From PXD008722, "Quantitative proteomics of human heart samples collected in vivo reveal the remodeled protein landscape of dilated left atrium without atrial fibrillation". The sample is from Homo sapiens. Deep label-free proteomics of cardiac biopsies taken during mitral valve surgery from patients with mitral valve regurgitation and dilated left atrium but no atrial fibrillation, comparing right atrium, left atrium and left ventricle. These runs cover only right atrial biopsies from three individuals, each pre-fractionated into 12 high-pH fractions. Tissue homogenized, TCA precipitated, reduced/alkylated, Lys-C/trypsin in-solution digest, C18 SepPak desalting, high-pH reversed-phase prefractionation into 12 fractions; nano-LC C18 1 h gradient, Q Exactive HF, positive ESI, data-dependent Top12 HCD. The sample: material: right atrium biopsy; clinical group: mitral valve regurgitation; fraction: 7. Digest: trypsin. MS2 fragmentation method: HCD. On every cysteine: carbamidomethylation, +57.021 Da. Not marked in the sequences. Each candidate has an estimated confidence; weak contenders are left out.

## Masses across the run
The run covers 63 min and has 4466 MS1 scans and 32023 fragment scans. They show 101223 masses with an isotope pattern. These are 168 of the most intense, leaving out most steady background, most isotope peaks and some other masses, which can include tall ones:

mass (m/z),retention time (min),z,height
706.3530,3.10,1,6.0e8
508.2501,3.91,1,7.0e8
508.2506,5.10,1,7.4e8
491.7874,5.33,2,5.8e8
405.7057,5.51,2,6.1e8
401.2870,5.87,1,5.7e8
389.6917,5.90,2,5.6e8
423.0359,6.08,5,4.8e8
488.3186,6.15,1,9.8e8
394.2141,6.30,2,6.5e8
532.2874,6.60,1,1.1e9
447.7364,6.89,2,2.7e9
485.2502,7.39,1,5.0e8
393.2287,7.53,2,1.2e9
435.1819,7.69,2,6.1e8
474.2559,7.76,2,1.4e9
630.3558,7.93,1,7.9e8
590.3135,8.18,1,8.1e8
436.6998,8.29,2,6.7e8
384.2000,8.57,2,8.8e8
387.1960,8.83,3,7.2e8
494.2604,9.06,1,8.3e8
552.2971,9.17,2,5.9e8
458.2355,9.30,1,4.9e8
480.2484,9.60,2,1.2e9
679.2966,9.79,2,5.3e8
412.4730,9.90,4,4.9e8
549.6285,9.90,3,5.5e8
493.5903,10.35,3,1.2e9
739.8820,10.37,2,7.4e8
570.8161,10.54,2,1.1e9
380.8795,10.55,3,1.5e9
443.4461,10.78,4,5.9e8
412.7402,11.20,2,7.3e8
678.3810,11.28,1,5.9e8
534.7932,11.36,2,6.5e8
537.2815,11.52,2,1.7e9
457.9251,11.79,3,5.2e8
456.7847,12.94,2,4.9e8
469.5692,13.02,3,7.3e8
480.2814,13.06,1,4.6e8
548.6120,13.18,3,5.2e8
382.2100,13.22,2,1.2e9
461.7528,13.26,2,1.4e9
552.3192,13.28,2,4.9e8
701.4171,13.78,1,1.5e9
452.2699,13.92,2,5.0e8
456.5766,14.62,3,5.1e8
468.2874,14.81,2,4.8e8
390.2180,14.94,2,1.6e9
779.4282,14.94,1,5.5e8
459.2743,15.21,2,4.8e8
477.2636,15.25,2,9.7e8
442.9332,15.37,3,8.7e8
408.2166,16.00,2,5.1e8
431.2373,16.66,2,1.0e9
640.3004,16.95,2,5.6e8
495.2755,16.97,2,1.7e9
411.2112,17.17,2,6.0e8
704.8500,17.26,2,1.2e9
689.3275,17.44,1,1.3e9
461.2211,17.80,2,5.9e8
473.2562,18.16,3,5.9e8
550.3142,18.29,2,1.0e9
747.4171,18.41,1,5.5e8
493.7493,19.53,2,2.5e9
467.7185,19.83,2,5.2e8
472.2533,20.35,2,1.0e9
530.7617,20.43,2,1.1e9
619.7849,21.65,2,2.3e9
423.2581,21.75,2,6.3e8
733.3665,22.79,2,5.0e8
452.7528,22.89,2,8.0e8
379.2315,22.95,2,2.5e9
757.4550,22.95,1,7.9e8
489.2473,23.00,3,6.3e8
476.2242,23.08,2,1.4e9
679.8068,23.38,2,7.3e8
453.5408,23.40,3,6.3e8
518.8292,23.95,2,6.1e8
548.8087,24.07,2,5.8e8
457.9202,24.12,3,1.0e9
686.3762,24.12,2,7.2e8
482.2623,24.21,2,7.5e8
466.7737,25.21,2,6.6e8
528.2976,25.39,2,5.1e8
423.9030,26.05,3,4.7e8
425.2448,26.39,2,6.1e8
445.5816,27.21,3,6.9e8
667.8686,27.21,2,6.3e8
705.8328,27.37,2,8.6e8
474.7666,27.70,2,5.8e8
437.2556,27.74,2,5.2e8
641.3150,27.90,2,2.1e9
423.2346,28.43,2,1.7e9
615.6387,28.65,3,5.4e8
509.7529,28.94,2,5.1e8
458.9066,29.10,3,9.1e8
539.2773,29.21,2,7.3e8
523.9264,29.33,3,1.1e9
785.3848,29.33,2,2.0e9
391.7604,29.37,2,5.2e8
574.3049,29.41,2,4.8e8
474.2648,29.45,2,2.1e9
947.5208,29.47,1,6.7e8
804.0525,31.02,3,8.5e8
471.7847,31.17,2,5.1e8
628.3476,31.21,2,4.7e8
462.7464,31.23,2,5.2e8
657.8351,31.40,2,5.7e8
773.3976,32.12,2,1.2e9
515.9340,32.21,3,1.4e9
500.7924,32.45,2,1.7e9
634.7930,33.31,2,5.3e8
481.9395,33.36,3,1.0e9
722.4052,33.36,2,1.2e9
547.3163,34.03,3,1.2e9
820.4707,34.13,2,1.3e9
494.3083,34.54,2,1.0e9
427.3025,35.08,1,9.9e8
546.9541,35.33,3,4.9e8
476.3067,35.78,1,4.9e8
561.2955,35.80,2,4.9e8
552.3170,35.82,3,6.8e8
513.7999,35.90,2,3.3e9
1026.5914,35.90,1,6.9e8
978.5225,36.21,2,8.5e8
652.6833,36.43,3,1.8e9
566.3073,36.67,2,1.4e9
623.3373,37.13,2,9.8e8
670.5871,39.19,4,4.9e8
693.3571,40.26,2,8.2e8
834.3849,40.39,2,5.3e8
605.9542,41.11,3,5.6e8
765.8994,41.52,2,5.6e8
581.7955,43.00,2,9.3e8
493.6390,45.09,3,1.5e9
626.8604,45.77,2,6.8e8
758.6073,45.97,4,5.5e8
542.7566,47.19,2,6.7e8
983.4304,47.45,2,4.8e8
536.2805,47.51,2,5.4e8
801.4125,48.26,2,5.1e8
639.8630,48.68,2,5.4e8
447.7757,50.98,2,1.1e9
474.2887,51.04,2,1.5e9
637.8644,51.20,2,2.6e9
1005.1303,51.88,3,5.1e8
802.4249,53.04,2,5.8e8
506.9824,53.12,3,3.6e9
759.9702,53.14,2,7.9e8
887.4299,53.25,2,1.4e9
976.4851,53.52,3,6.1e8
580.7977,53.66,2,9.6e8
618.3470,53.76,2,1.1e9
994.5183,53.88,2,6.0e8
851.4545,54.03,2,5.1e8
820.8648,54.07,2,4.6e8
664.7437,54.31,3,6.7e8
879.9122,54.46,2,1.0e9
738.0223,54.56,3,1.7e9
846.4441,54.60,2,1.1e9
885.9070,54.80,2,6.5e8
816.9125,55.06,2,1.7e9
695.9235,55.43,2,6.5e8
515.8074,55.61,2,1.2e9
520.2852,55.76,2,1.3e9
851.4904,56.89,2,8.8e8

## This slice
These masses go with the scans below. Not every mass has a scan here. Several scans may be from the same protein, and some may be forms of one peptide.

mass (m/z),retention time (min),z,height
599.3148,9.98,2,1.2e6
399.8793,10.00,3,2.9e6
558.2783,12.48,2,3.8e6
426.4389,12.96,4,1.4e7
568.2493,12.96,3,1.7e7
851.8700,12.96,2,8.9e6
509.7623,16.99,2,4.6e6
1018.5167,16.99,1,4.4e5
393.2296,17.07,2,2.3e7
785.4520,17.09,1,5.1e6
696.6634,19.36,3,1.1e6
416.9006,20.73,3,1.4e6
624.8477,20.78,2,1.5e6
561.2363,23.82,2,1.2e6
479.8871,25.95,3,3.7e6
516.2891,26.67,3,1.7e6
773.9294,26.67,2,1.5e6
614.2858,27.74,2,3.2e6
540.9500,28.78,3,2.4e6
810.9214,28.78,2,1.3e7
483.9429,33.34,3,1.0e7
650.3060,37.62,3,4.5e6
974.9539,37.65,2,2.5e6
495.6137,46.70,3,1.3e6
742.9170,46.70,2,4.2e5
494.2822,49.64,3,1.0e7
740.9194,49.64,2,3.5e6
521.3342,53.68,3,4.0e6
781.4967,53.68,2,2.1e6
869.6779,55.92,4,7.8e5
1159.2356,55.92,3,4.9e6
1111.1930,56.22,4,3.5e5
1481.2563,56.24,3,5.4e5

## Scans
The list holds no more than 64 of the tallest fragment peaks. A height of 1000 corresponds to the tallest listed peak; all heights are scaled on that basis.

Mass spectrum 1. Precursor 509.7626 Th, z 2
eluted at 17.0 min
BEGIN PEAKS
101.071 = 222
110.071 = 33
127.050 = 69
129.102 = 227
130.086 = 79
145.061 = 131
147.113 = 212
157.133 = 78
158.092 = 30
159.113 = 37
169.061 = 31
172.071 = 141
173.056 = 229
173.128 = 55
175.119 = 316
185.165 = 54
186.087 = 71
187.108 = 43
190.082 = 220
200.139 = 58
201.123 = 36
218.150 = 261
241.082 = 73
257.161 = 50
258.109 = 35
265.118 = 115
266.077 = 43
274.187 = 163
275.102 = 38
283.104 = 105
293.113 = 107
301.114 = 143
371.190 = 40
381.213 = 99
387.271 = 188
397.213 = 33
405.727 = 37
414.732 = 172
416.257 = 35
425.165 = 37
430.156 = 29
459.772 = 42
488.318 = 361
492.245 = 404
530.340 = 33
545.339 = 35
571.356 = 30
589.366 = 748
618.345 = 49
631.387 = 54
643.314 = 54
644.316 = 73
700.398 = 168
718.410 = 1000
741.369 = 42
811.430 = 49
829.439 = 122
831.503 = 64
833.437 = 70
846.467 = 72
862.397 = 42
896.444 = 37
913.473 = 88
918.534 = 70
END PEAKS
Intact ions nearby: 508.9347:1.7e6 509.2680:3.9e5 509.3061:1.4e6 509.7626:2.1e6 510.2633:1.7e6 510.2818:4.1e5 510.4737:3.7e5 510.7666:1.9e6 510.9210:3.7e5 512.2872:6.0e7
Interpreted peaks: 175.119: y1 +R, 274.187: y2 +V, 387.271: y3 +L, 488.318: y4 +T, 589.366: y5 +T, 718.410: y6 +E, 846.467: y7 +Q, 173.056: b2 +DG, 301.114: b3 +Q, 430.156: b4 +E, 158.092: y1-NH3, 257.161: y2-NH3, 571.356: y5-H2O, 700.398: y6-H2O, 829.439: y7-NH3, 414.732: y7-H2O++, 283.104: b3-H2O, 145.061: a2, 186.087: internal GQ, 258.109: internal QE, 101.071: immonium Q
Suggested sequence: DGQETTLVR (prob. 0.99)
Source protein: Fatty acid-binding protein, heart (FABP3, P05413)

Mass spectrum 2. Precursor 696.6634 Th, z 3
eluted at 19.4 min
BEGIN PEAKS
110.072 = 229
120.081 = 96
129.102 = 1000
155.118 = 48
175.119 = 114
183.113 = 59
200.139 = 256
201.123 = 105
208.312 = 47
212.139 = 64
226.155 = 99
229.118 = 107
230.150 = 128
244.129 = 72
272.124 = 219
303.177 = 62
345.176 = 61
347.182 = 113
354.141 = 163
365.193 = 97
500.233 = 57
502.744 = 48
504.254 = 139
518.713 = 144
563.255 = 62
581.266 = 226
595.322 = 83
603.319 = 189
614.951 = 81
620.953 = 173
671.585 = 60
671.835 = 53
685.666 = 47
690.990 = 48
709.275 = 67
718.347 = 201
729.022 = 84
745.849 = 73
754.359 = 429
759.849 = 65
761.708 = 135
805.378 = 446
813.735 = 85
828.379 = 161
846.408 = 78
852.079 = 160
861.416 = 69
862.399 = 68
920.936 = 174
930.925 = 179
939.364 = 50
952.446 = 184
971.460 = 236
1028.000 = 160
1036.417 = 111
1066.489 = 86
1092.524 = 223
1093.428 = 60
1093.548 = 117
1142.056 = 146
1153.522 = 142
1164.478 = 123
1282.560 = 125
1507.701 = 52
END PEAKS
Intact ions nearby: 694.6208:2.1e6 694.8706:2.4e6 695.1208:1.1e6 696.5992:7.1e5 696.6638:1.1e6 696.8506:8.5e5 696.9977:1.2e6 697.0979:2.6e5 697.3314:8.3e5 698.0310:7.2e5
Interpreted peaks: 175.119: y1 +R, 504.254: y4 +NTN, 603.319: y5 +V, 718.347: y6 +D, 805.378: y7 +S, 952.446: y8 +F, 1066.489: y9 +N, 1153.522: y10 +S, 1282.560: y11 +E, 1507.701: y13 +PK, 754.359: y13++, 862.399: y15++ +TD, 930.925: y16++ +H, 620.953: y16+++, 365.193: b3 +NIH, 581.266: b5 +TD, 745.849: y13-NH3++, 347.182: b3-H2O, 563.255: b5-H2O, 502.744: b9-H2O++, 200.139: a2, 690.990: p-NH3+++, 226.155: internal PK, 345.176: internal KES, 354.141: internal HTD, 110.072: immonium H, 120.081: immonium F
Suggested sequence: NIHTDPKESNFSDVNTNR (prob. 0.99)
Source protein: G-protein coupled receptor-associated protein LMBRD2 (LMBRD2, Q68DH5)

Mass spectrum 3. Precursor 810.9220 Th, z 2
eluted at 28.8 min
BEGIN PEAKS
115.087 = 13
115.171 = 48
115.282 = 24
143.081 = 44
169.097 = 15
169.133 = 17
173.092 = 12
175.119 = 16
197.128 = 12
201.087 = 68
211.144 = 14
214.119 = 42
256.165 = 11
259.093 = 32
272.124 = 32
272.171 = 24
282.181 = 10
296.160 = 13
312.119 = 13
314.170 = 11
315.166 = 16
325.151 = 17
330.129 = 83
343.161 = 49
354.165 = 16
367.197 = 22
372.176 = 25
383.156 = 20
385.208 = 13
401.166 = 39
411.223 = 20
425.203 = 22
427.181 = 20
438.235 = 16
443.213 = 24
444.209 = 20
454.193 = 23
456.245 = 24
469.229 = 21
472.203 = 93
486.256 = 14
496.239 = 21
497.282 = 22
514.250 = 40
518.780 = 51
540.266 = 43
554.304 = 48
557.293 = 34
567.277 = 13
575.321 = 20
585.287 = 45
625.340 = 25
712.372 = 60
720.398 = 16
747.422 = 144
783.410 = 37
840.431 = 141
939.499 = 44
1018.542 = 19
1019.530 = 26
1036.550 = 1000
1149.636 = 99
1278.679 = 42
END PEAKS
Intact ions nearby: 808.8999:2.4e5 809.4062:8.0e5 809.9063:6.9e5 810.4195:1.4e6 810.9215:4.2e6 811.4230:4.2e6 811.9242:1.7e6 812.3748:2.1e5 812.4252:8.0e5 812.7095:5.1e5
Interpreted peaks: 175.119: y1 +R, 272.171: y2 +P, 497.282: y4 +PQ, 554.304: y5 +G, 625.340: y6 +A, 712.372: y7 +S, 783.410: y8 +A, 840.431: y9 +G, 939.499: y10 +V, 1036.550: y11 +P, 518.780: y11++, 1149.636: y12 +L, 575.321: y12++, 1278.679: y13 +E, 143.081: b2 +AA, 214.119: b3 +A, 343.161: b4 +E, 472.203: b5 +E, 585.287: b6 +L, 1018.542: y11-H2O, 1019.530: y11-NH3, 325.151: b4-H2O, 454.193: b5-H2O, 567.277: b6-H2O, 115.087: a2, 315.166: a4, 444.209: a5, 557.293: a6, 169.133: internal PV-CO, 173.092: internal AE-CO, 197.128: internal PV, 201.087: internal AE, 211.144: internal LP, 259.093: internal EE, 272.124: internal AAE, 312.119: internal AEE-H2O, 330.129: internal AEE, 354.165: internal EEL-H2O, 372.176: internal EEL, 401.166: internal AAEE, 443.213: internal AEEL, 469.229: internal EELP
Suggested sequence: AAAEELPVGASAGPQPR (prob. 0.99)
Source protein: Beta-taxilin (TXLNB, Q8N3L3)

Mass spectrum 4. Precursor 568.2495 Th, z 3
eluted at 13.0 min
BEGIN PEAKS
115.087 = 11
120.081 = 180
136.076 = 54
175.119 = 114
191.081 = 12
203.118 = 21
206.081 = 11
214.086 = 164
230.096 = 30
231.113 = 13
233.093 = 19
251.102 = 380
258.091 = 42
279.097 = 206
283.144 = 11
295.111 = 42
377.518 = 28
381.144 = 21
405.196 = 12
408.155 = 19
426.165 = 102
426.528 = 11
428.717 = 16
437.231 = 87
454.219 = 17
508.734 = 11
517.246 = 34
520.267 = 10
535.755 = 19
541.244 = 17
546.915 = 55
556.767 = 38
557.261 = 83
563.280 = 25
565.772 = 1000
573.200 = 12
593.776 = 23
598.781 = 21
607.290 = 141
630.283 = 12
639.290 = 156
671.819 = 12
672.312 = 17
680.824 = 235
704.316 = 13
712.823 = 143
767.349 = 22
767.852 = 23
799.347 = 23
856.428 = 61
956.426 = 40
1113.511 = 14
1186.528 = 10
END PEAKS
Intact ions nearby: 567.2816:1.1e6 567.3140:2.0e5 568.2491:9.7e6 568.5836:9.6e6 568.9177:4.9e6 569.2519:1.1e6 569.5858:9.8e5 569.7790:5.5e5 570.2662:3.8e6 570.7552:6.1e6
Interpreted peaks: 175.119: y1 +R, 563.280: y5, 437.231: y8++ +PGR, 517.246: y9++ +C, 565.772: y10++ +P, 639.290: y11++ +M[+15.9949], 426.528: y11+++, 712.823: y12++ +F, 279.097: b2 +DY, 426.165: b3 +F, 573.200: b4 +M[+15.9949], 856.428: y8-NH3, 428.717: y8-NH3++, 508.734: y9-NH3++, 1113.511: y10-NH3, 557.261: y10-NH3++, 607.290: y11-CH4SO++, 680.824: y12-CH4SO++, 704.316: y12-NH3++, 408.155: b3-H2O, 251.102: a2, 546.915: p-CH4SO+++, 230.096: internal PC-CO, 258.091: internal PC, 295.111: internal FM[+15.9949], 120.081: immonium F, 136.076: immonium Y
Suggested sequence: DYFM[+15.9949]PCPGRGHGHR (prob. 0.99)
Source protein: Hemopexin (HPX, P02790)

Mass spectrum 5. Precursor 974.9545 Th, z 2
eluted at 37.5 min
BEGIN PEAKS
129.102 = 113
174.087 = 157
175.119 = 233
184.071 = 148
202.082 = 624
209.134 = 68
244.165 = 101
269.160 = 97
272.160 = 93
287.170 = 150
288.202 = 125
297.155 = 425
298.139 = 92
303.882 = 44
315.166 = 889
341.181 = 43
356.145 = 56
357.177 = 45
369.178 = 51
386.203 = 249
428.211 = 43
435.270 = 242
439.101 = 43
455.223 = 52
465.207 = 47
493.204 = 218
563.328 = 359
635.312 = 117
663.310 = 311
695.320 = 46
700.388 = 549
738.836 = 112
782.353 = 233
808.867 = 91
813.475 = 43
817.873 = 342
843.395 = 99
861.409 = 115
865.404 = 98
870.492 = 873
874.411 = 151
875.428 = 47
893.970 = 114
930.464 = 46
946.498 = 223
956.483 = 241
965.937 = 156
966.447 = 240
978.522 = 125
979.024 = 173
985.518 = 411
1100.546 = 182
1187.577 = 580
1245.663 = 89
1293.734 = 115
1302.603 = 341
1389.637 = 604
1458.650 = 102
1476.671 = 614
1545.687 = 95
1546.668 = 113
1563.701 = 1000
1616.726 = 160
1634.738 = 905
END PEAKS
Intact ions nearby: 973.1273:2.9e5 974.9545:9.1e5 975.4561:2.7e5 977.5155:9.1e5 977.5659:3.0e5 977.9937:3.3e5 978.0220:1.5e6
Interpreted peaks: 175.119: y1 +R, 288.202: y2 +L, 435.270: y3 +F, 563.328: y4 +Q, 700.388: y5 +H, 813.475: y6 +L, 870.492: y7 +G, 985.518: y8 +D, 1100.546: y9 +D, 1187.577: y10 +S, 1302.603: y11 +D, 1389.637: y12 +S, 695.320: y12++, 1476.671: y13 +S, 738.836: y13++, 1563.701: y14 +S, 782.353: y14++, 1634.738: y15 +A, 817.873: y15++, 874.411: y16++ +I, 202.082: b2 +NS, 315.166: b3 +I, 386.203: b4 +A, 1458.650: y13-H2O, 1545.687: y14-H2O, 1546.668: y14-NH3, 1616.726: y15-H2O, 808.867: y15-H2O++, 865.404: y16-H2O++, 184.071: b2-H2O, 297.155: b3-H2O, 298.139: b3-NH3, 369.178: b4-NH3, 455.223: b5-H2O, 174.087: a2, 287.170: a3, 965.937: p-H2O++, 966.447: p-NH3++, 272.160: internal SIA
Suggested sequence: NSIASSSDSDDGLHQFLR (prob. 0.99)
Source protein: Popeye domain-containing protein 1 (POPDC1, Q8NE79)

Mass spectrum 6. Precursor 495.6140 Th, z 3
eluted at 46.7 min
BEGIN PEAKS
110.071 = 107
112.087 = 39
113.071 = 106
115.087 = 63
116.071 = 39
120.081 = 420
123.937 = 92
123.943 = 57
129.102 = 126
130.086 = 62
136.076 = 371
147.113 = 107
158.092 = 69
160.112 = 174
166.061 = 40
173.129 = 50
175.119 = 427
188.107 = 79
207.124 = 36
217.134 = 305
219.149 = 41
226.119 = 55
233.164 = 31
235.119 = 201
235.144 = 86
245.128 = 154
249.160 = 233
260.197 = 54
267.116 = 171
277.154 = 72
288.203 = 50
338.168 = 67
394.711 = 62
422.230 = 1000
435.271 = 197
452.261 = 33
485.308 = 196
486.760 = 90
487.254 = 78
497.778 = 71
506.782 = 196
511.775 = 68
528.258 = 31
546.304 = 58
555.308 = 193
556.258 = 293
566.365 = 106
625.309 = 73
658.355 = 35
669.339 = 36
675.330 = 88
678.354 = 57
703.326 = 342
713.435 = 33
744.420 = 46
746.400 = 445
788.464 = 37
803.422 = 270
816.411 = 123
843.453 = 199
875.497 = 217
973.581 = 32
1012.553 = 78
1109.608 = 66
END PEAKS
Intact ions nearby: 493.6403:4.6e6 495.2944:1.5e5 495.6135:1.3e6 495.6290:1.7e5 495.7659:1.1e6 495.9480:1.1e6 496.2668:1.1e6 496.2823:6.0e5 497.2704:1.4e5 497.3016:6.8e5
Interpreted peaks: 147.113: y1 +K, 260.197: y2 +I, 485.308: y4 +PQ, 788.464: y6 +LW[+3.9949], 875.497: y7 +S, 1012.553: y8 +H, 506.782: y8++, 1109.608: y9 +P, 555.308: y9++, 277.154: b2 +LY, 129.102: y1-H2O, 130.086: y1-NH3, 658.355: y5-NH3, 497.778: y8-H2O++, 546.304: y9-H2O++, 249.160: a2, 528.258: internal HSLW[+3.9949], 625.309: internal PHSLW[+3.9949], 110.071: immonium H, 136.076: immonium Y
Suggested sequence: LYVPHSLW[+3.9949]PQIK (prob. 0.90)
Source protein: Delta-1-pyrroline-5-carboxylate dehydrogenase, mitochondrial (ALDH4A1, P30038)

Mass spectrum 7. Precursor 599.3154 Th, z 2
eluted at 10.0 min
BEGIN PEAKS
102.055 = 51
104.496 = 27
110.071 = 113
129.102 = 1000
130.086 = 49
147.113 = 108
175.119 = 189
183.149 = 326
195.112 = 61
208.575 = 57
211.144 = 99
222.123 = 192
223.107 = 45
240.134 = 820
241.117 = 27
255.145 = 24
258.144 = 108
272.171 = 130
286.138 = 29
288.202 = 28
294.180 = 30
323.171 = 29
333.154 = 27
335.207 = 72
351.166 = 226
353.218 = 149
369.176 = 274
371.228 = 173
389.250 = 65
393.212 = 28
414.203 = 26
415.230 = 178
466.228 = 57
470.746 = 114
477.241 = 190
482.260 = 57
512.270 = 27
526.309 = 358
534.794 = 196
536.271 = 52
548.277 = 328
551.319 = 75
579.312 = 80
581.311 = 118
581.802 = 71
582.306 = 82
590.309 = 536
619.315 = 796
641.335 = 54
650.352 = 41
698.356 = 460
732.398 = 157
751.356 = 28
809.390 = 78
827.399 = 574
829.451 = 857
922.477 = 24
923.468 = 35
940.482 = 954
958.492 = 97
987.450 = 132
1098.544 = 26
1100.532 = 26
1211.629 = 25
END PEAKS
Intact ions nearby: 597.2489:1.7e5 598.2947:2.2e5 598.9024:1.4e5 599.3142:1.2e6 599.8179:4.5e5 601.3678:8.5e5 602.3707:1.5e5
Interpreted peaks: 175.119: y1 +R, 288.202: y2 +I, 389.250: y3 +T, 526.309: y4 +H, 641.335: y5 +D, 698.356: y6 +G, 827.399: y7 +E, 414.203: y7++, 940.482: y8 +L, 470.746: y8++, 534.794: y9++ +K, 258.144: b2 +EK, 371.228: b3 +L, 922.477: y8-H2O, 240.134: b2-H2O, 241.117: b2-NH3, 353.218: b3-H2O, 482.260: b4-H2O, 102.055: a1, 590.309: p-H2O++, 110.071: immonium H
Suggested sequence: EKLEGDHTIR (prob. 0.99)
Source protein: TP53-binding protein 1 (TP53BP1, Q12888)

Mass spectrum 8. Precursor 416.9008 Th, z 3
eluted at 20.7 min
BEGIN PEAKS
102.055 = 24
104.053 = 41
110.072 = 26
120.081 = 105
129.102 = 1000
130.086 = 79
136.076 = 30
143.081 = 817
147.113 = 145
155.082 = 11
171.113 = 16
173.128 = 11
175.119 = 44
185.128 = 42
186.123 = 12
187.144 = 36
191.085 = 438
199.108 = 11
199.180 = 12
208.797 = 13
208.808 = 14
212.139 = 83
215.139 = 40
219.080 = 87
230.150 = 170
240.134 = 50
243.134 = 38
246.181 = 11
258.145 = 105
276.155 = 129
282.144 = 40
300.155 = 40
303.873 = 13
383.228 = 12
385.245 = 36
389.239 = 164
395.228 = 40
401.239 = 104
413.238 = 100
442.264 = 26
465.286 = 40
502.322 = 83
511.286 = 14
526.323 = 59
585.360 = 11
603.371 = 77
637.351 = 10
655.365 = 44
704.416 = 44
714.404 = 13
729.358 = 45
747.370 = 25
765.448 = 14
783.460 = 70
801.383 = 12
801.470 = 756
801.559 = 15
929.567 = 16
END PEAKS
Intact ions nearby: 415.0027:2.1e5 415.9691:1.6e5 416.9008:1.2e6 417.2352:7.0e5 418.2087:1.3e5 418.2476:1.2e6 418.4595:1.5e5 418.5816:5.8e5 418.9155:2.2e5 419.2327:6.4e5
Interpreted peaks: 147.113: y1 +K, 276.155: y2 +E, 389.239: y3 +I, 502.322: y4 +I, 603.371: y5 +T, 704.416: y6 +T, 801.470: y7 +P, 401.239: y7++, 929.567: y8 +K, 465.286: y8++, 219.080: b2 +SM, 747.370: b7, 129.102: y1-H2O, 130.086: y1-NH3, 258.145: y2-H2O, 585.360: y5-H2O, 783.460: y7-H2O, 729.358: b7-H2O, 191.085: a2, 171.113: internal PT-CO, 187.144: internal TI-CO, 199.108: internal PT, 212.139: internal TK-H2O, 215.139: internal TI, 230.150: internal TK, 243.134: internal IE, 282.144: internal PTT-H2O, 300.155: internal PTT, 413.238: internal PTTI, 526.323: internal PTTII, 655.365: internal PTTIIE, 102.055: immonium E, 104.053: immonium M
Suggested sequence: SMTKPTTIIEK (prob. 0.99)
Source protein: Fatty acid-binding protein, heart (FABP3, P05413)

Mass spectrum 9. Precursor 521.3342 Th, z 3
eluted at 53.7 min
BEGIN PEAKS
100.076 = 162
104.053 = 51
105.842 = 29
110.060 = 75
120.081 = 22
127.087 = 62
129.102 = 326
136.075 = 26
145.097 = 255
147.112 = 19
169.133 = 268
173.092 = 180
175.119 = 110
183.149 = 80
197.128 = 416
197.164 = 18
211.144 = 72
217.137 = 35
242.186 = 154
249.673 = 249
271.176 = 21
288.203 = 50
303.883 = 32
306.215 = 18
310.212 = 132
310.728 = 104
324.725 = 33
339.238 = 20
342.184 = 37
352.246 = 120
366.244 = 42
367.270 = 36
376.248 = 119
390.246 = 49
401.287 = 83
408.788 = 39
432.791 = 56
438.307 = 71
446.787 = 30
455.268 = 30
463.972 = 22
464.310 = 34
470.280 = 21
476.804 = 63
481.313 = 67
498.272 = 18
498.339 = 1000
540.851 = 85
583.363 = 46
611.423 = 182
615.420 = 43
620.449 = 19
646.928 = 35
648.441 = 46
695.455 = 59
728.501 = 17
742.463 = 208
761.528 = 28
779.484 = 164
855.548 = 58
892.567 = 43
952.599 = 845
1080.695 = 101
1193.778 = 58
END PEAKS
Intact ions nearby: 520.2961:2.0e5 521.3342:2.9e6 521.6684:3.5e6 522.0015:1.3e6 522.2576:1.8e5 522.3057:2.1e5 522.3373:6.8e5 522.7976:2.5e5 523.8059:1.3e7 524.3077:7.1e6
Interpreted peaks: 175.119: y1 +R, 288.203: y2 +L, 401.287: y3 +L, 498.339: y4 +P, 249.673: y4++, 611.423: y5 +L, 306.215: y5++, 742.463: y6 +M, 855.548: y7 +I, 952.599: y8 +P, 476.804: y8++, 1080.695: y9 +K, 540.851: y9++, 1193.778: y10 +I, 646.928: y11++ +V, 695.455: y12++ +P, 463.972: y12+++, 173.092: b2 +AT, 271.176: y2-NH3, 481.313: y4-NH3, 145.097: a2, 169.133: internal PV-CO, 183.149: internal PI-CO, 197.128: internal PV, 211.144: internal PI, 242.186: internal IK, 310.212: internal PVI, 339.238: internal IKP, 342.184: internal PIM, 438.307: internal PVIK, 455.268: internal PIML, 470.280: internal KPIM, 648.441: internal PVIKPI, 104.053: immonium M, 464.310: y12+++ isotope
Suggested sequence: ATPVIKPIMLPLLR (prob. 0.99)
Source protein: Cardiac-enriched FHL2-interacting protein (CEFIP, Q711Q0)

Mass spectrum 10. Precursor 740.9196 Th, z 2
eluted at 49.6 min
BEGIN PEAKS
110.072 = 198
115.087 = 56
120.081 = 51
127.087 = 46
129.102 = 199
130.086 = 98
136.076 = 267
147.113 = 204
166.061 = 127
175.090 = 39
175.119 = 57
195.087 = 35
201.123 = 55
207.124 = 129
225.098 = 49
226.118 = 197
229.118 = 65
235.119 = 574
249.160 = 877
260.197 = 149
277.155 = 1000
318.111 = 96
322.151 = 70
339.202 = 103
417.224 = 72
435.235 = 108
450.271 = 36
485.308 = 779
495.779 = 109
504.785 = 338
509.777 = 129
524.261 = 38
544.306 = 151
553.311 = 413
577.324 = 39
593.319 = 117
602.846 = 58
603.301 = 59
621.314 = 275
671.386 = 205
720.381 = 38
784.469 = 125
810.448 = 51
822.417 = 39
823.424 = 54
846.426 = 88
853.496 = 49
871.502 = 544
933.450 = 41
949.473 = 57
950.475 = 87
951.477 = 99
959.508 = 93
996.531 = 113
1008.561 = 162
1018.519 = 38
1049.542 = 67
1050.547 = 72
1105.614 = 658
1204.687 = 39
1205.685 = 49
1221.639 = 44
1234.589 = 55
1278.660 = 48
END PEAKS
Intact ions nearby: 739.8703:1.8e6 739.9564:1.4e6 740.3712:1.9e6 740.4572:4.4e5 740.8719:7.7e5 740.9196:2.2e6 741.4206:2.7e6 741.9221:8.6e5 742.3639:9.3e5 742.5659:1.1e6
Against scan 6, the neutral mass is about 4.00 Da lighter. Recurring here: that scan's b2, y1, y2 and y4. Shifted by that mass, divided by the ion's charge: scan 6's y6 to 784.469, y7 to 871.502, y8 to 1008.561, y8++ to 504.785, y9 to 1105.614.
Interpreted peaks: 147.113: y1 +K, 260.197: y2 +I, 485.308: y4 +PQ, 671.386: y5 +W, 784.469: y6 +L, 871.502: y7 +S, 1008.561: y8 +H, 504.785: y8++, 1105.614: y9 +P, 553.311: y9++, 1204.687: y10 +V, 602.846: y10++, 277.155: b2 +LY, 810.448: b7, 996.531: b8 +W, 1221.639: b10 +PQ, 129.102: y1-H2O, 130.086: y1-NH3, 853.496: y7-H2O, 495.779: y8-H2O++, 544.306: y9-H2O++, 249.160: a2, 201.123: internal SL, 207.124: internal PH-CO, 225.098: internal HS, 226.118: internal PQ, 235.119: internal PH, 322.151: internal PHS, 339.202: internal PQI, 435.235: internal PHSL, 524.261: internal HSLW, 621.314: internal PHSLW, 110.072: immonium H, 136.076: immonium Y, 1205.685: y10 isotope
Suggested sequence: LYVPHSLWPQIK (prob. 0.99)
Source protein: Delta-1-pyrroline-5-carboxylate dehydrogenase, mitochondrial (ALDH4A1, P30038)

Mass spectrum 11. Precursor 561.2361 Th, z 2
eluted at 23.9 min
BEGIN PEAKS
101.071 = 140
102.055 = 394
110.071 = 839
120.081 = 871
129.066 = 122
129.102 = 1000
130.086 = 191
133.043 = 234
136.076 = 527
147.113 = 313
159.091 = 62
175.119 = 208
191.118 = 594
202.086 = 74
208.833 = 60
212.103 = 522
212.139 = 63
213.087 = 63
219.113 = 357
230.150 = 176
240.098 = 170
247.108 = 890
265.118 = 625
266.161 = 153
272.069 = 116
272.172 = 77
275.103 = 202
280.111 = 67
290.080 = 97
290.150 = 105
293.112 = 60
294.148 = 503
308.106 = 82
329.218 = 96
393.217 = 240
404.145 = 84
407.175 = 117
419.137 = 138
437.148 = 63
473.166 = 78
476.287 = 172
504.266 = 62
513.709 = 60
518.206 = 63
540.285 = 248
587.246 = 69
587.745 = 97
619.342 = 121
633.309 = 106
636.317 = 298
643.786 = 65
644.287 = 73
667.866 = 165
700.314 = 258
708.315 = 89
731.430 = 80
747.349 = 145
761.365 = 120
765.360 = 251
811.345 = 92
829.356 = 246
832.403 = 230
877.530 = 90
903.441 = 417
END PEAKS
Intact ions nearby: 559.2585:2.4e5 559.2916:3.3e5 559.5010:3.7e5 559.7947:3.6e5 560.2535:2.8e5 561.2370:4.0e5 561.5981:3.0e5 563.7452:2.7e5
Interpreted peaks: 147.113: y1 +K, 294.148: y2 +M[+15.9949], 393.217: y3 +V, 540.285: y4 +F, 700.314: y5 +C, 829.356: y6 +E, 293.112: b2 +EY, 129.102: y1-H2O, 130.086: y1-NH3, 230.150: y2-CH4SO, 329.218: y3-CH4SO, 476.287: y4-CH4SO, 636.317: y5-CH4SO, 765.360: y6-CH4SO, 811.345: y6-H2O, 275.103: b2-H2O, 404.145: b3-H2O, 102.055: a1, 265.118: a2, 407.175: internal CFV, 419.137: internal ECF-H2O, 437.148: internal ECF, 120.081: immonium F, 133.043: immonium C(cam), 136.076: immonium Y
Suggested sequence: EYECFVM[+15.9949]K (prob. 0.99)
Source protein: Beta-taxilin (TXLNB, Q8N3L3)
Further peaks fit a co-eluting peptide: AFAAQEDLEK, charge 2, m/z 561.28; its peaks: 219.113: b2, 290.150: b3, 504.266: y4, 633.309: y5, 761.365: y6, 832.403: y7, 903.441: y8

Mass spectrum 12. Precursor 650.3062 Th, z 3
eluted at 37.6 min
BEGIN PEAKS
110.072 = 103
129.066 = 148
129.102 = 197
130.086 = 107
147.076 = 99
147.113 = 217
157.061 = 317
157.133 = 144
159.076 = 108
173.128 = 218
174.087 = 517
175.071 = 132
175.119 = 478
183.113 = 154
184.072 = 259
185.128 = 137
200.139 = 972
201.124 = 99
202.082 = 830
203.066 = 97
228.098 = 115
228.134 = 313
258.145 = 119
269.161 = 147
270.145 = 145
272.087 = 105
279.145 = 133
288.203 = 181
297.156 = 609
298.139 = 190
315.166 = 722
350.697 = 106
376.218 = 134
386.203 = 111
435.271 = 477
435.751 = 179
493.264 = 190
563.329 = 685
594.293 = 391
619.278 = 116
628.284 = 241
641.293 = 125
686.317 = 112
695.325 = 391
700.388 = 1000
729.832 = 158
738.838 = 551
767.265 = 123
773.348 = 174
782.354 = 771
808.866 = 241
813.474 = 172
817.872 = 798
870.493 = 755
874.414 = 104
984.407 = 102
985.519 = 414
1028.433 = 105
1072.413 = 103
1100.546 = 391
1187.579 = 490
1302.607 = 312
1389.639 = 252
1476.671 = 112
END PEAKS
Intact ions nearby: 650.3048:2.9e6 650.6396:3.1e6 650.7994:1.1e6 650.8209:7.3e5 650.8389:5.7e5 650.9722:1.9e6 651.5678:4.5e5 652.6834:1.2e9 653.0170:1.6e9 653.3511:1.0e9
The same neutral mass as scan 5, at another charge and at about the same time. Shared peaks include scan 5's y11, y12, y12++, y13, y13++, y14++, y15++ and y16++.
Interpreted peaks: 175.119: y1 +R, 288.203: y2 +L, 435.271: y3 +F, 563.329: y4 +Q, 700.388: y5 +H, 350.697: y5++, 813.474: y6 +L, 870.493: y7 +G, 435.751: y7++, 985.519: y8 +D, 493.264: y8++, 1100.546: y9 +D, 1187.579: y10 +S, 594.293: y10++, 1302.607: y11 +D, 1389.639: y12 +S, 695.325: y12++, 1476.671: y13 +S, 738.838: y13++, 782.354: y14++ +S, 817.872: y15++ +A, 874.414: y16++ +I, 202.082: b2 +NS, 315.166: b3 +I, 386.203: b4 +A, 686.317: y12-H2O++, 729.832: y13-H2O++, 773.348: y14-H2O++, 808.866: y15-H2O++, 184.072: b2-H2O, 297.156: b3-H2O, 298.139: b3-NH3, 174.087: a2, 147.076: internal SS-CO, 157.061: internal SS-H2O, 157.133: internal IA-CO, 159.076: internal AS, 173.128: internal SI-CO, 175.071: internal SS, 183.113: internal SI-H2O, 185.128: internal IA, 201.124: internal SI, 203.066: internal SD, 110.072: immonium H
Suggested sequence: NSIASSSDSDDGLHQFLR (prob. 0.99)
Source protein: Popeye domain-containing protein 1 (POPDC1, Q8NE79)

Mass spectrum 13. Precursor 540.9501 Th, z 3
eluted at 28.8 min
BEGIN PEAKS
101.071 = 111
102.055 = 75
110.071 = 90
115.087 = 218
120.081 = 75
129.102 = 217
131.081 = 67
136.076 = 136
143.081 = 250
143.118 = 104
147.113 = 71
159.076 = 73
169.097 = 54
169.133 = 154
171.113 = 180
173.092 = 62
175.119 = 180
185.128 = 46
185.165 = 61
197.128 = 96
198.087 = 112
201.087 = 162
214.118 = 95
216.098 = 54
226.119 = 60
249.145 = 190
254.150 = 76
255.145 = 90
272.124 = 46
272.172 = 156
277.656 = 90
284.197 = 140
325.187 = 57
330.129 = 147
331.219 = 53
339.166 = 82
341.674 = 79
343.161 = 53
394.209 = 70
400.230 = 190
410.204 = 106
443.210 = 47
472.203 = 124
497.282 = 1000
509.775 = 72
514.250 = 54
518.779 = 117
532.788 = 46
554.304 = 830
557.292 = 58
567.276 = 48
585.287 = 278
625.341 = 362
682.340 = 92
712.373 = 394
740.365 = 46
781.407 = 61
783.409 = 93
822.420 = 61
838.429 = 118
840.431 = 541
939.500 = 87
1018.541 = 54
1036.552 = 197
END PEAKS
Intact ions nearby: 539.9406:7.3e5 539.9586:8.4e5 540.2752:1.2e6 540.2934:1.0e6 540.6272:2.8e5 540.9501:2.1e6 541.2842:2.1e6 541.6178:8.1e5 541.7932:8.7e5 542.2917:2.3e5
Same neutral mass as scan 3, at another charge and at about the same time. Shared peaks include scan 3's y5, y6, y7, y8, y9, y10, y11 and y11++.
Interpreted peaks: 175.119: y1 +R, 272.172: y2 +P, 400.230: y3 +Q, 497.282: y4 +P, 249.145: y4++, 554.304: y5 +G, 277.656: y5++, 625.341: y6 +A, 712.373: y7 +S, 783.409: y8 +A, 840.431: y9 +G, 939.500: y10 +V, 1036.552: y11 +P, 518.779: y11++, 143.081: b2 +AA, 214.118: b3 +A, 343.161: b4 +E, 472.203: b5 +E, 585.287: b6 +L, 682.340: b7 +P, 781.407: b8 +V, 838.429: b9 +G, 255.145: y2-NH3, 822.420: y9-H2O, 1018.541: y11-H2O, 509.775: y11-H2O++, 567.276: b6-H2O, 115.087: a2, 557.292: a6, 131.081: internal AS-CO, 159.076: internal AS, 169.133: internal PV-CO, 173.092: internal AE-CO, 197.128: internal PV, 198.087: internal GAS-H2O, 201.087: internal AE, 216.098: internal GAS, 226.119: internal PQ, 254.150: internal PVG, 272.124: internal AAE, 325.187: internal PVGA, 330.129: internal AEE, 443.210: internal AEEL, 101.071: immonium Q, 102.055: immonium E
Suggested sequence: AAAEELPVGASAGPQPR (prob. 0.99)
Source protein: Beta-taxilin (TXLNB, Q8N3L3)

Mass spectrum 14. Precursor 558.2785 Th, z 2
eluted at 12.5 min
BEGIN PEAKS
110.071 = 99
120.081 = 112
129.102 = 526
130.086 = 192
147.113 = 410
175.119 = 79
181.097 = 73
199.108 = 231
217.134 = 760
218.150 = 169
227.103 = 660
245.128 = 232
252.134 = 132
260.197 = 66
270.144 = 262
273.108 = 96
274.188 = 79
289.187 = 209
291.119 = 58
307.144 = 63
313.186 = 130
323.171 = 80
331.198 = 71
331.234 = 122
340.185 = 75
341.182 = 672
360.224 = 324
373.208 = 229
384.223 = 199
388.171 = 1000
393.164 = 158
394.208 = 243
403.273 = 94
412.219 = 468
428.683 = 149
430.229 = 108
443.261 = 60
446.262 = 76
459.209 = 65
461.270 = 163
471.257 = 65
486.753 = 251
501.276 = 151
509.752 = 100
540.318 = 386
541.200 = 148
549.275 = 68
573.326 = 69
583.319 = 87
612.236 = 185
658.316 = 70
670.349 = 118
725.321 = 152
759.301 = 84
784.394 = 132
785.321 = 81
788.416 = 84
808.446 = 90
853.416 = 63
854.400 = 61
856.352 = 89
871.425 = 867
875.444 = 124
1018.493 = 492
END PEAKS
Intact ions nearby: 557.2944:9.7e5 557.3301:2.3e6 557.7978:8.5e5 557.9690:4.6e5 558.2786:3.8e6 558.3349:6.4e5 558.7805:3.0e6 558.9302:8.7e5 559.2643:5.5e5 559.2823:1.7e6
Interpreted peaks: 147.113: y1 +K, 260.197: y2 +L, 331.234: y3 +A, 446.262: y4 +N[+0.9840], 583.319: y5 +H, 670.349: y6 +S, 784.394: y7 +N, 871.425: y8 +S, 1018.493: y9 +F, 509.752: y9++, 245.128: b2 +PF, 785.321: b7, 393.164: b7++, 856.352: b8 +A, 428.683: b8++, 129.102: y1-H2O, 130.086: y1-NH3, 853.416: y8-H2O, 854.400: y8-NH3, 217.134: a2, 549.275: p-H2O++, 110.071: immonium H, 120.081: immonium F
Suggested sequence: PFSNSHN[+0.9840]ALK (prob. 0.99)
Source protein: Creatine kinase B-type (CKB, P12277)

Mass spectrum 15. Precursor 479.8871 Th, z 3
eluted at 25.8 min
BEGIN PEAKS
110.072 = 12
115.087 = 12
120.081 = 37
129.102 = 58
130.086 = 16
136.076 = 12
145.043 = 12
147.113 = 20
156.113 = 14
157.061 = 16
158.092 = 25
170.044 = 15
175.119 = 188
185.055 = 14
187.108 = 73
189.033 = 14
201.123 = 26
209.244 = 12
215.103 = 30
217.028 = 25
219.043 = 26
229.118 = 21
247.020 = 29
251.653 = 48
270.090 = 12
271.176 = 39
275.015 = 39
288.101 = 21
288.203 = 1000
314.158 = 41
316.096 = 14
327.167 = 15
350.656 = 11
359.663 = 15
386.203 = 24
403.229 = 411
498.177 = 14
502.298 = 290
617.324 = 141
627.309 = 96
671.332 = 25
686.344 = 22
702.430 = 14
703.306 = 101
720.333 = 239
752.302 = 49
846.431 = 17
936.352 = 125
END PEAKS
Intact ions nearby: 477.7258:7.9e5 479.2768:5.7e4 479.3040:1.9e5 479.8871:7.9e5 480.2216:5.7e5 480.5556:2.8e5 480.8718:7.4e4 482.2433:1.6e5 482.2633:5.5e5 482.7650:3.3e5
Interpreted peaks: none
Suggested sequence: unidentified

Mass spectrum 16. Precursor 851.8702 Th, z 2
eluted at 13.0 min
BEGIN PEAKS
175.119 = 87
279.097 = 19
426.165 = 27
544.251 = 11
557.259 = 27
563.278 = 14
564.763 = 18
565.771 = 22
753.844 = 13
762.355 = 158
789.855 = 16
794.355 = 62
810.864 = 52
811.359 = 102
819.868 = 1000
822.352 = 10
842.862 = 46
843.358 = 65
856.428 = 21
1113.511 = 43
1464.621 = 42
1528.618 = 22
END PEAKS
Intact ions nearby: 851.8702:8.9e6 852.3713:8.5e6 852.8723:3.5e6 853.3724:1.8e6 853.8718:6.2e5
Same neutral mass as scan 4, in a different charge state and at about the same time. The peaks in common include that scan's b2, b3, y1, y5 and y10++.
Interpreted peaks: 175.119: y1 +R, 563.278: y5, 565.771: y10++, 794.355: y13++ +YFM[+15.9949], 279.097: b2 +DY, 426.165: b3 +F, 1528.618: b13, 856.428: y8-NH3, 1113.511: y10-NH3, 557.259: y10-NH3++, 762.355: y13-CH4SO++, 1464.621: b13-CH4SO, 819.868: p-CH4SO++, 842.862: p-H2O++, 843.358: p-NH3++
Suggested sequence: DYFM[+15.9949]PCPGRGHGHR (prob. 0.90)
Source protein: Hemopexin (HPX, P02790)

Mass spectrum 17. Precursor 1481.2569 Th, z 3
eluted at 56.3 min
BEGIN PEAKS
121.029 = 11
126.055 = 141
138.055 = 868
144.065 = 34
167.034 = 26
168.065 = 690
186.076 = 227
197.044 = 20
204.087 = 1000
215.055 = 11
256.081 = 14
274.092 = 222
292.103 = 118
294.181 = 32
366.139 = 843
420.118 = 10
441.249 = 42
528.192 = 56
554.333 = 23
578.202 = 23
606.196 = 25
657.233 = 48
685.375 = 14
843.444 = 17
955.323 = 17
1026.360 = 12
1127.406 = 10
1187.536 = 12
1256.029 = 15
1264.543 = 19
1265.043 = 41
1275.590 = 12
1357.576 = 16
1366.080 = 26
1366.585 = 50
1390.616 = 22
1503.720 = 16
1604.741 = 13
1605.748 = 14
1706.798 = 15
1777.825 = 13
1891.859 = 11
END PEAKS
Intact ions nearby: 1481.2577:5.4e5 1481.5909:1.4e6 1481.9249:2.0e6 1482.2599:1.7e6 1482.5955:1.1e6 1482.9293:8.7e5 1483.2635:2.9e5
Interpreted peaks: 294.181: y2 +FK, 441.249: y3 +F, 554.333: y4 +L, 685.375: y5 +M, 843.444: y7 +GT, 1187.536: y10 +DDN, 420.118: b4, 606.196: b5 +W, 955.323: b8 +SFD, 1026.360: b9 +A, 1127.406: b10 +T, 578.202: a5, 138.055: HexNAc fragment oxonium, 144.065: HexNAc fragment oxonium, 168.065: HexNAc-2H2O oxonium, 186.076: HexNAc-H2O oxonium, 204.087: HexNAc oxonium, 274.092: NeuAc-H2O oxonium, 292.103: NeuAc oxonium, 366.139: HexHexNAc oxonium, 528.192: Hex2HexNAc oxonium, 657.233: HexHexNAcNeuAc oxonium, 1264.543: Y0++, 1366.080: Y1++, 1265.043: Y0++ isotope, 1366.585: Y1++ isotope
Suggested sequence: CSDGWSFDATTLDDN[+1913.6770]GTMLFFK (prob. 0.90)
Source protein: Hemopexin (HPX, P02790)

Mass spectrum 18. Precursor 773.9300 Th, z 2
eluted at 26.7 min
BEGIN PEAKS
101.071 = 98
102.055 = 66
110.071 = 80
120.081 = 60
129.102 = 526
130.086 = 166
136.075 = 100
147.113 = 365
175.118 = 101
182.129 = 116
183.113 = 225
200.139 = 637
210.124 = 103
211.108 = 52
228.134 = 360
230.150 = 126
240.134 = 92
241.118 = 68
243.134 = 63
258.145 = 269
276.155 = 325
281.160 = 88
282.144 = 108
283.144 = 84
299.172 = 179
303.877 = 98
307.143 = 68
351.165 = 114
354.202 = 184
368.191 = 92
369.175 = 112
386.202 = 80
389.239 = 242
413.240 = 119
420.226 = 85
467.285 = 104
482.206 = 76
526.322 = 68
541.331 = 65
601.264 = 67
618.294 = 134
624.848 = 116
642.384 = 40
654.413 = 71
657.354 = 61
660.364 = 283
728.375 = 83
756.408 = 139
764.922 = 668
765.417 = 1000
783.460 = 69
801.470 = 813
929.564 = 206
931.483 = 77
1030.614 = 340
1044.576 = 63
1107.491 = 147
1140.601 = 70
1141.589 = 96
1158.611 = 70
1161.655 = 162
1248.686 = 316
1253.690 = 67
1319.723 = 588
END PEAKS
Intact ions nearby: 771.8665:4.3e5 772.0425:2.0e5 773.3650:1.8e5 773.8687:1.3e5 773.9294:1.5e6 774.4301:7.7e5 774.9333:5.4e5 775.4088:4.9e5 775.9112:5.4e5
Compared with scan 8, this peptide measures about 298.16 Da heavier. The peaks in common include scan 8's y1, y2, y3, y7 and y8.
Interpreted peaks: 147.113: y1 +K, 276.155: y2 +E, 389.239: y3 +I, 801.470: y7, 929.564: y8 +K, 1030.614: y9 +T, 1161.655: y10 +M, 1248.686: y11 +S, 624.848: y11++, 1319.723: y12 +A, 660.364: y12++, 228.134: b2 +QV, 299.172: b3 +A, 386.202: b4 +S, 618.294: b6 +MT, 1158.611: b11, 129.102: y1-H2O, 130.086: y1-NH3, 258.145: y2-H2O, 783.460: y7-H2O, 210.124: b2-H2O, 211.108: b2-NH3, 281.160: b3-H2O, 282.144: b3-NH3, 368.191: b4-H2O, 369.175: b4-NH3, 601.264: b6-NH3, 728.375: b7-H2O, 1140.601: b11-H2O, 1141.589: b11-NH3, 1253.690: b12-H2O, 101.071: a1, 200.139: a2, 764.922: p-H2O++, 765.417: p-NH3++, 230.150: internal TK, 243.134: internal IE, 413.240: internal PTTI, 526.322: internal PTTII, 102.055: immonium E
Suggested sequence: QVASMTKPTTIIEK (prob. 0.99)
Source protein: Fatty acid-binding protein, heart (FABP3, P05413)

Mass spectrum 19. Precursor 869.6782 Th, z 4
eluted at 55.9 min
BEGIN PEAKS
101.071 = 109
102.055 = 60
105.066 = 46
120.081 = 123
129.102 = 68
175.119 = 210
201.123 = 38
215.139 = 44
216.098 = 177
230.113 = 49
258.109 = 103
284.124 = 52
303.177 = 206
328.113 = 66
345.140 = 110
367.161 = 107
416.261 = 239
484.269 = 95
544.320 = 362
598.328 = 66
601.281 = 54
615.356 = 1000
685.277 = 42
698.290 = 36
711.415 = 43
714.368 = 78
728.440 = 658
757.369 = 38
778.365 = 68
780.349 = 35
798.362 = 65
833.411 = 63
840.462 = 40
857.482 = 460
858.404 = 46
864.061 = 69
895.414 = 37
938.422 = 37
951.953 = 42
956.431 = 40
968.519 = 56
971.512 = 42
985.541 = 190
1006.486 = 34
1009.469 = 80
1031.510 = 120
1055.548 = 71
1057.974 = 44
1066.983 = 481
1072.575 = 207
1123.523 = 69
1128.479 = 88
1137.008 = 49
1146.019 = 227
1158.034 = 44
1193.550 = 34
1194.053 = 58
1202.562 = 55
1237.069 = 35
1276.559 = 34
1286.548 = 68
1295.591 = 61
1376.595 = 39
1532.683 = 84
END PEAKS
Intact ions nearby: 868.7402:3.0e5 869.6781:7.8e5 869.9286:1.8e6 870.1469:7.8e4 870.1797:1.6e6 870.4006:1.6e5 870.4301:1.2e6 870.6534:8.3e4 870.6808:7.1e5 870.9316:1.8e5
Interpreted peaks: 175.119: y1 +R, 303.177: y2 +Q, 416.261: y3 +L, 544.320: y4 +Q, 615.356: y5 +A, 728.440: y6 +I, 857.482: y7 +E, 985.541: y8 +Q, 1072.575: y9 +S, 971.512: y17++, 956.431: b11, 1286.548: b15, 1146.019: b24++, 1202.562: b25++ +I, 598.328: y5-NH3, 711.415: y6-NH3, 840.462: y7-NH3, 968.519: y8-NH3, 484.269: y8-H2O++, 1055.548: y9-NH3, 938.422: b11-H2O, 1137.008: b24-H2O++, 1193.550: b25-H2O++, 1194.053: b25-NH3++, 1237.069: b26-H2O++, 201.123: internal SL, 216.098: internal SQ, 230.113: internal QE-CO, 258.109: internal QE, 345.140: internal SQE, 367.161: internal PGPD, 101.071: immonium Q, 102.055: immonium E, 120.081: immonium F
Suggested sequence: GTPGPDSSGSLGSGEFTGVKELDDISQEIAQLQR (prob. 0.90)
Source protein: Epidermal growth factor receptor substrate 15-like 1 (EPS15L1, Q9UBC2)

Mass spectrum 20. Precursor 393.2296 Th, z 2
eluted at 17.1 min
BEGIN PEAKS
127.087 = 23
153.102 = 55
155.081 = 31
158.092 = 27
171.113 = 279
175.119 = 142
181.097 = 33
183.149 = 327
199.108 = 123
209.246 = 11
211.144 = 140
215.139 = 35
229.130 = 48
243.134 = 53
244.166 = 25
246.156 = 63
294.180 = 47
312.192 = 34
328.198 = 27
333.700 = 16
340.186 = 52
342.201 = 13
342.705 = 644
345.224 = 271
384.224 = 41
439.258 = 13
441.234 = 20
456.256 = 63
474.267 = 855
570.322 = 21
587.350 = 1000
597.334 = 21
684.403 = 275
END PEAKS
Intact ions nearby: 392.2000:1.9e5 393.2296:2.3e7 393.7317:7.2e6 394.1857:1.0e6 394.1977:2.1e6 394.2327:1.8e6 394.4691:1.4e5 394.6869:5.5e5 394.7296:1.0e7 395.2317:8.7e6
Interpreted peaks: 175.119: y1 +R, 246.156: y2 +A, 345.224: y3 +V, 474.267: y4 +E, 587.350: y5 +L, 294.180: y5++, 684.403: y6 +P, 342.705: y6++, 199.108: b2 +TP, 312.192: b3 +L, 441.234: b4 +E, 158.092: y1-NH3, 229.130: y2-NH3, 328.198: y3-NH3, 456.256: y4-H2O, 570.322: y5-NH3, 333.700: y6-H2O++, 181.097: b2-H2O, 171.113: a2, 384.224: p-H2O++, 183.149: internal PL-CO, 211.144: internal PL, 215.139: internal LE-CO, 243.134: internal LE, 340.186: internal PLE, 342.201: internal LEV, 439.258: internal PLEV
Suggested sequence: TPLEVAR (prob. 0.99)
Source protein: Kelch-like protein 31 (KLHL31, Q9H511)

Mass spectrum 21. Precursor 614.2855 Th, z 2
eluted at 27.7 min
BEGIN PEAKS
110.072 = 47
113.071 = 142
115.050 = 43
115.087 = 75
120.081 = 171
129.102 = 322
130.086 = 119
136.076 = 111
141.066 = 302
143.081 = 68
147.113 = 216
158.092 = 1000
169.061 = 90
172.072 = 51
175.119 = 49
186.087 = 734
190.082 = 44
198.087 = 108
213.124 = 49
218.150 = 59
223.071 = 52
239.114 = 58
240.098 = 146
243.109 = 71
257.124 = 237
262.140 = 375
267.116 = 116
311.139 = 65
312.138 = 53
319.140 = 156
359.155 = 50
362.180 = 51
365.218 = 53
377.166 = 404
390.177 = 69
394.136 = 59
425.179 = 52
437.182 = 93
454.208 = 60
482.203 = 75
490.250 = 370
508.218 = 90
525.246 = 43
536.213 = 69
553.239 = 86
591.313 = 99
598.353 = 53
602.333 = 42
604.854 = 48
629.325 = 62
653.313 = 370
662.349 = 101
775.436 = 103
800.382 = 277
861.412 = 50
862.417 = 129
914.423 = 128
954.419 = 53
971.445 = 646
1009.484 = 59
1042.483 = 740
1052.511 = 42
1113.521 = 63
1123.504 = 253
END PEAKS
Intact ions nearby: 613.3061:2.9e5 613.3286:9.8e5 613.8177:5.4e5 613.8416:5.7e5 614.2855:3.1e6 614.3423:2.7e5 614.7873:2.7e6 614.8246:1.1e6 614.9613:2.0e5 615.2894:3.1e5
Interpreted peaks: 147.113: y1 +K, 262.140: y2 +D, 377.166: y3 +N[+0.9840], 490.250: y4 +I, 653.313: y5 +Y, 800.382: y6 +F, 914.423: y7 +N, 971.445: y8 +G, 1042.483: y9 +A, 1113.521: y10 +A, 186.087: b2 +NA, 257.124: b3 +A, 129.102: y1-H2O, 130.086: y1-NH3, 359.155: y3-H2O, 954.419: y8-NH3, 169.061: b2-NH3, 239.114: b3-H2O, 240.098: b3-NH3, 158.092: a2, 115.087: internal AA-CO, 143.081: internal AA, 172.072: internal GN, 243.109: internal AGN, 311.139: internal FY, 319.140: internal GNF, 390.177: internal AGNF, 425.179: internal NFY, 482.203: internal GNFY, 120.081: immonium F, 136.076: immonium Y
Suggested sequence: NAAGNFYIN[+0.9840]DK (prob. 0.99)
Source protein: Delta-1-pyrroline-5-carboxylate dehydrogenase, mitochondrial (ALDH4A1, P30038)

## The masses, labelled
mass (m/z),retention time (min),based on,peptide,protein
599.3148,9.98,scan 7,EKLEGDHTIR,TP53BP1
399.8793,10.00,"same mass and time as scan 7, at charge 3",EKLEGDHTIR,TP53BP1
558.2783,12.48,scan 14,PFSNSHN[+0.9840]ALK,CKB
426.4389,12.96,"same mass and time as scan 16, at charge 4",DYFM[+15.9949]PCPGRGHGHR,HPX
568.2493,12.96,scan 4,DYFM[+15.9949]PCPGRGHGHR,HPX
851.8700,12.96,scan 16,DYFM[+15.9949]PCPGRGHGHR,HPX
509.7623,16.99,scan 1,DGQETTLVR,FABP3
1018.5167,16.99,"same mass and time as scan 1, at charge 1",DGQETTLVR,FABP3
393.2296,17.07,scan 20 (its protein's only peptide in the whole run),TPLEVAR,KLHL31 (rests on one peptide)
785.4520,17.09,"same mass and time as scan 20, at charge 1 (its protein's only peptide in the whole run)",TPLEVAR,KLHL31 (rests on one peptide)
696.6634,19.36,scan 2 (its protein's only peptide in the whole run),NIHTDPKESNFSDVNTNR,LMBRD2 (rests on one peptide)
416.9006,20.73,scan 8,SMTKPTTIIEK,FABP3
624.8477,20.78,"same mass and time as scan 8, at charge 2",SMTKPTTIIEK,FABP3
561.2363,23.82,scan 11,EYECFVM[+15.9949]K,TXLNB
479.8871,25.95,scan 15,unlabelled,-
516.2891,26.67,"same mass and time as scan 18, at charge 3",QVASMTKPTTIIEK,FABP3
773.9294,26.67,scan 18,QVASMTKPTTIIEK,FABP3
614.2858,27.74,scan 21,NAAGNFYIN[+0.9840]DK,ALDH4A1
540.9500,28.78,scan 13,AAAEELPVGASAGPQPR,TXLNB
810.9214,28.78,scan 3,AAAEELPVGASAGPQPR,TXLNB
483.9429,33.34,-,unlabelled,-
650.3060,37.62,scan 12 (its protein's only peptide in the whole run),NSIASSSDSDDGLHQFLR,POPDC1 (rests on one peptide)
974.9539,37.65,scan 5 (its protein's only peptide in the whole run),NSIASSSDSDDGLHQFLR,POPDC1 (rests on one peptide)
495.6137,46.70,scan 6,LYVPHSLW[+3.9949]PQIK,ALDH4A1
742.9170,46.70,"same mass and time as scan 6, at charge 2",LYVPHSLW[+3.9949]PQIK,ALDH4A1
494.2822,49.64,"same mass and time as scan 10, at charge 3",LYVPHSLWPQIK,ALDH4A1
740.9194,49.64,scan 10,LYVPHSLWPQIK,ALDH4A1
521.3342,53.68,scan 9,ATPVIKPIMLPLLR,CEFIP
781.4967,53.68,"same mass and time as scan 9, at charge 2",ATPVIKPIMLPLLR,CEFIP
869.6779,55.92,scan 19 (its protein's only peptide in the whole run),GTPGPDSSGSLGSGEFTGVKELDDISQEIAQLQR,EPS15L1 (rests on one peptide)
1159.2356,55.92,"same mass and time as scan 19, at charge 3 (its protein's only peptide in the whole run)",GTPGPDSSGSLGSGEFTGVKELDDISQEIAQLQR,EPS15L1 (rests on one peptide)
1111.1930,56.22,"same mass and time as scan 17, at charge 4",CSDGWSFDATTLDDN[+1913.6770]GTMLFFK,HPX
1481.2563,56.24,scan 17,CSDGWSFDATTLDDN[+1913.6770]GTMLFFK,HPX

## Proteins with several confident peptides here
- Scans 1, 8 and 18: 3 peptides of Fatty acid-binding protein, heart (FABP3, P05413). These scans cover residues 32-45 and 99-107 of its 133 residues.
- Scans 3, 11 and 13: 2 peptides of Beta-taxilin (TXLNB, Q8N3L3). These scans cover residues 429-436 and 657-673 of its 684 residues.
- Scans 4, 16 and 17: 2 peptides of Hemopexin (HPX, P02790). These scans cover residues 50-71 and 226-239 of its 462 residues.
- Scans 6, 10 and 21: 2 peptides of Delta-1-pyrroline-5-carboxylate dehydrogenase, mitochondrial (ALDH4A1, P30038). These scans cover residues 354-365 and 499-509 of its 563 residues.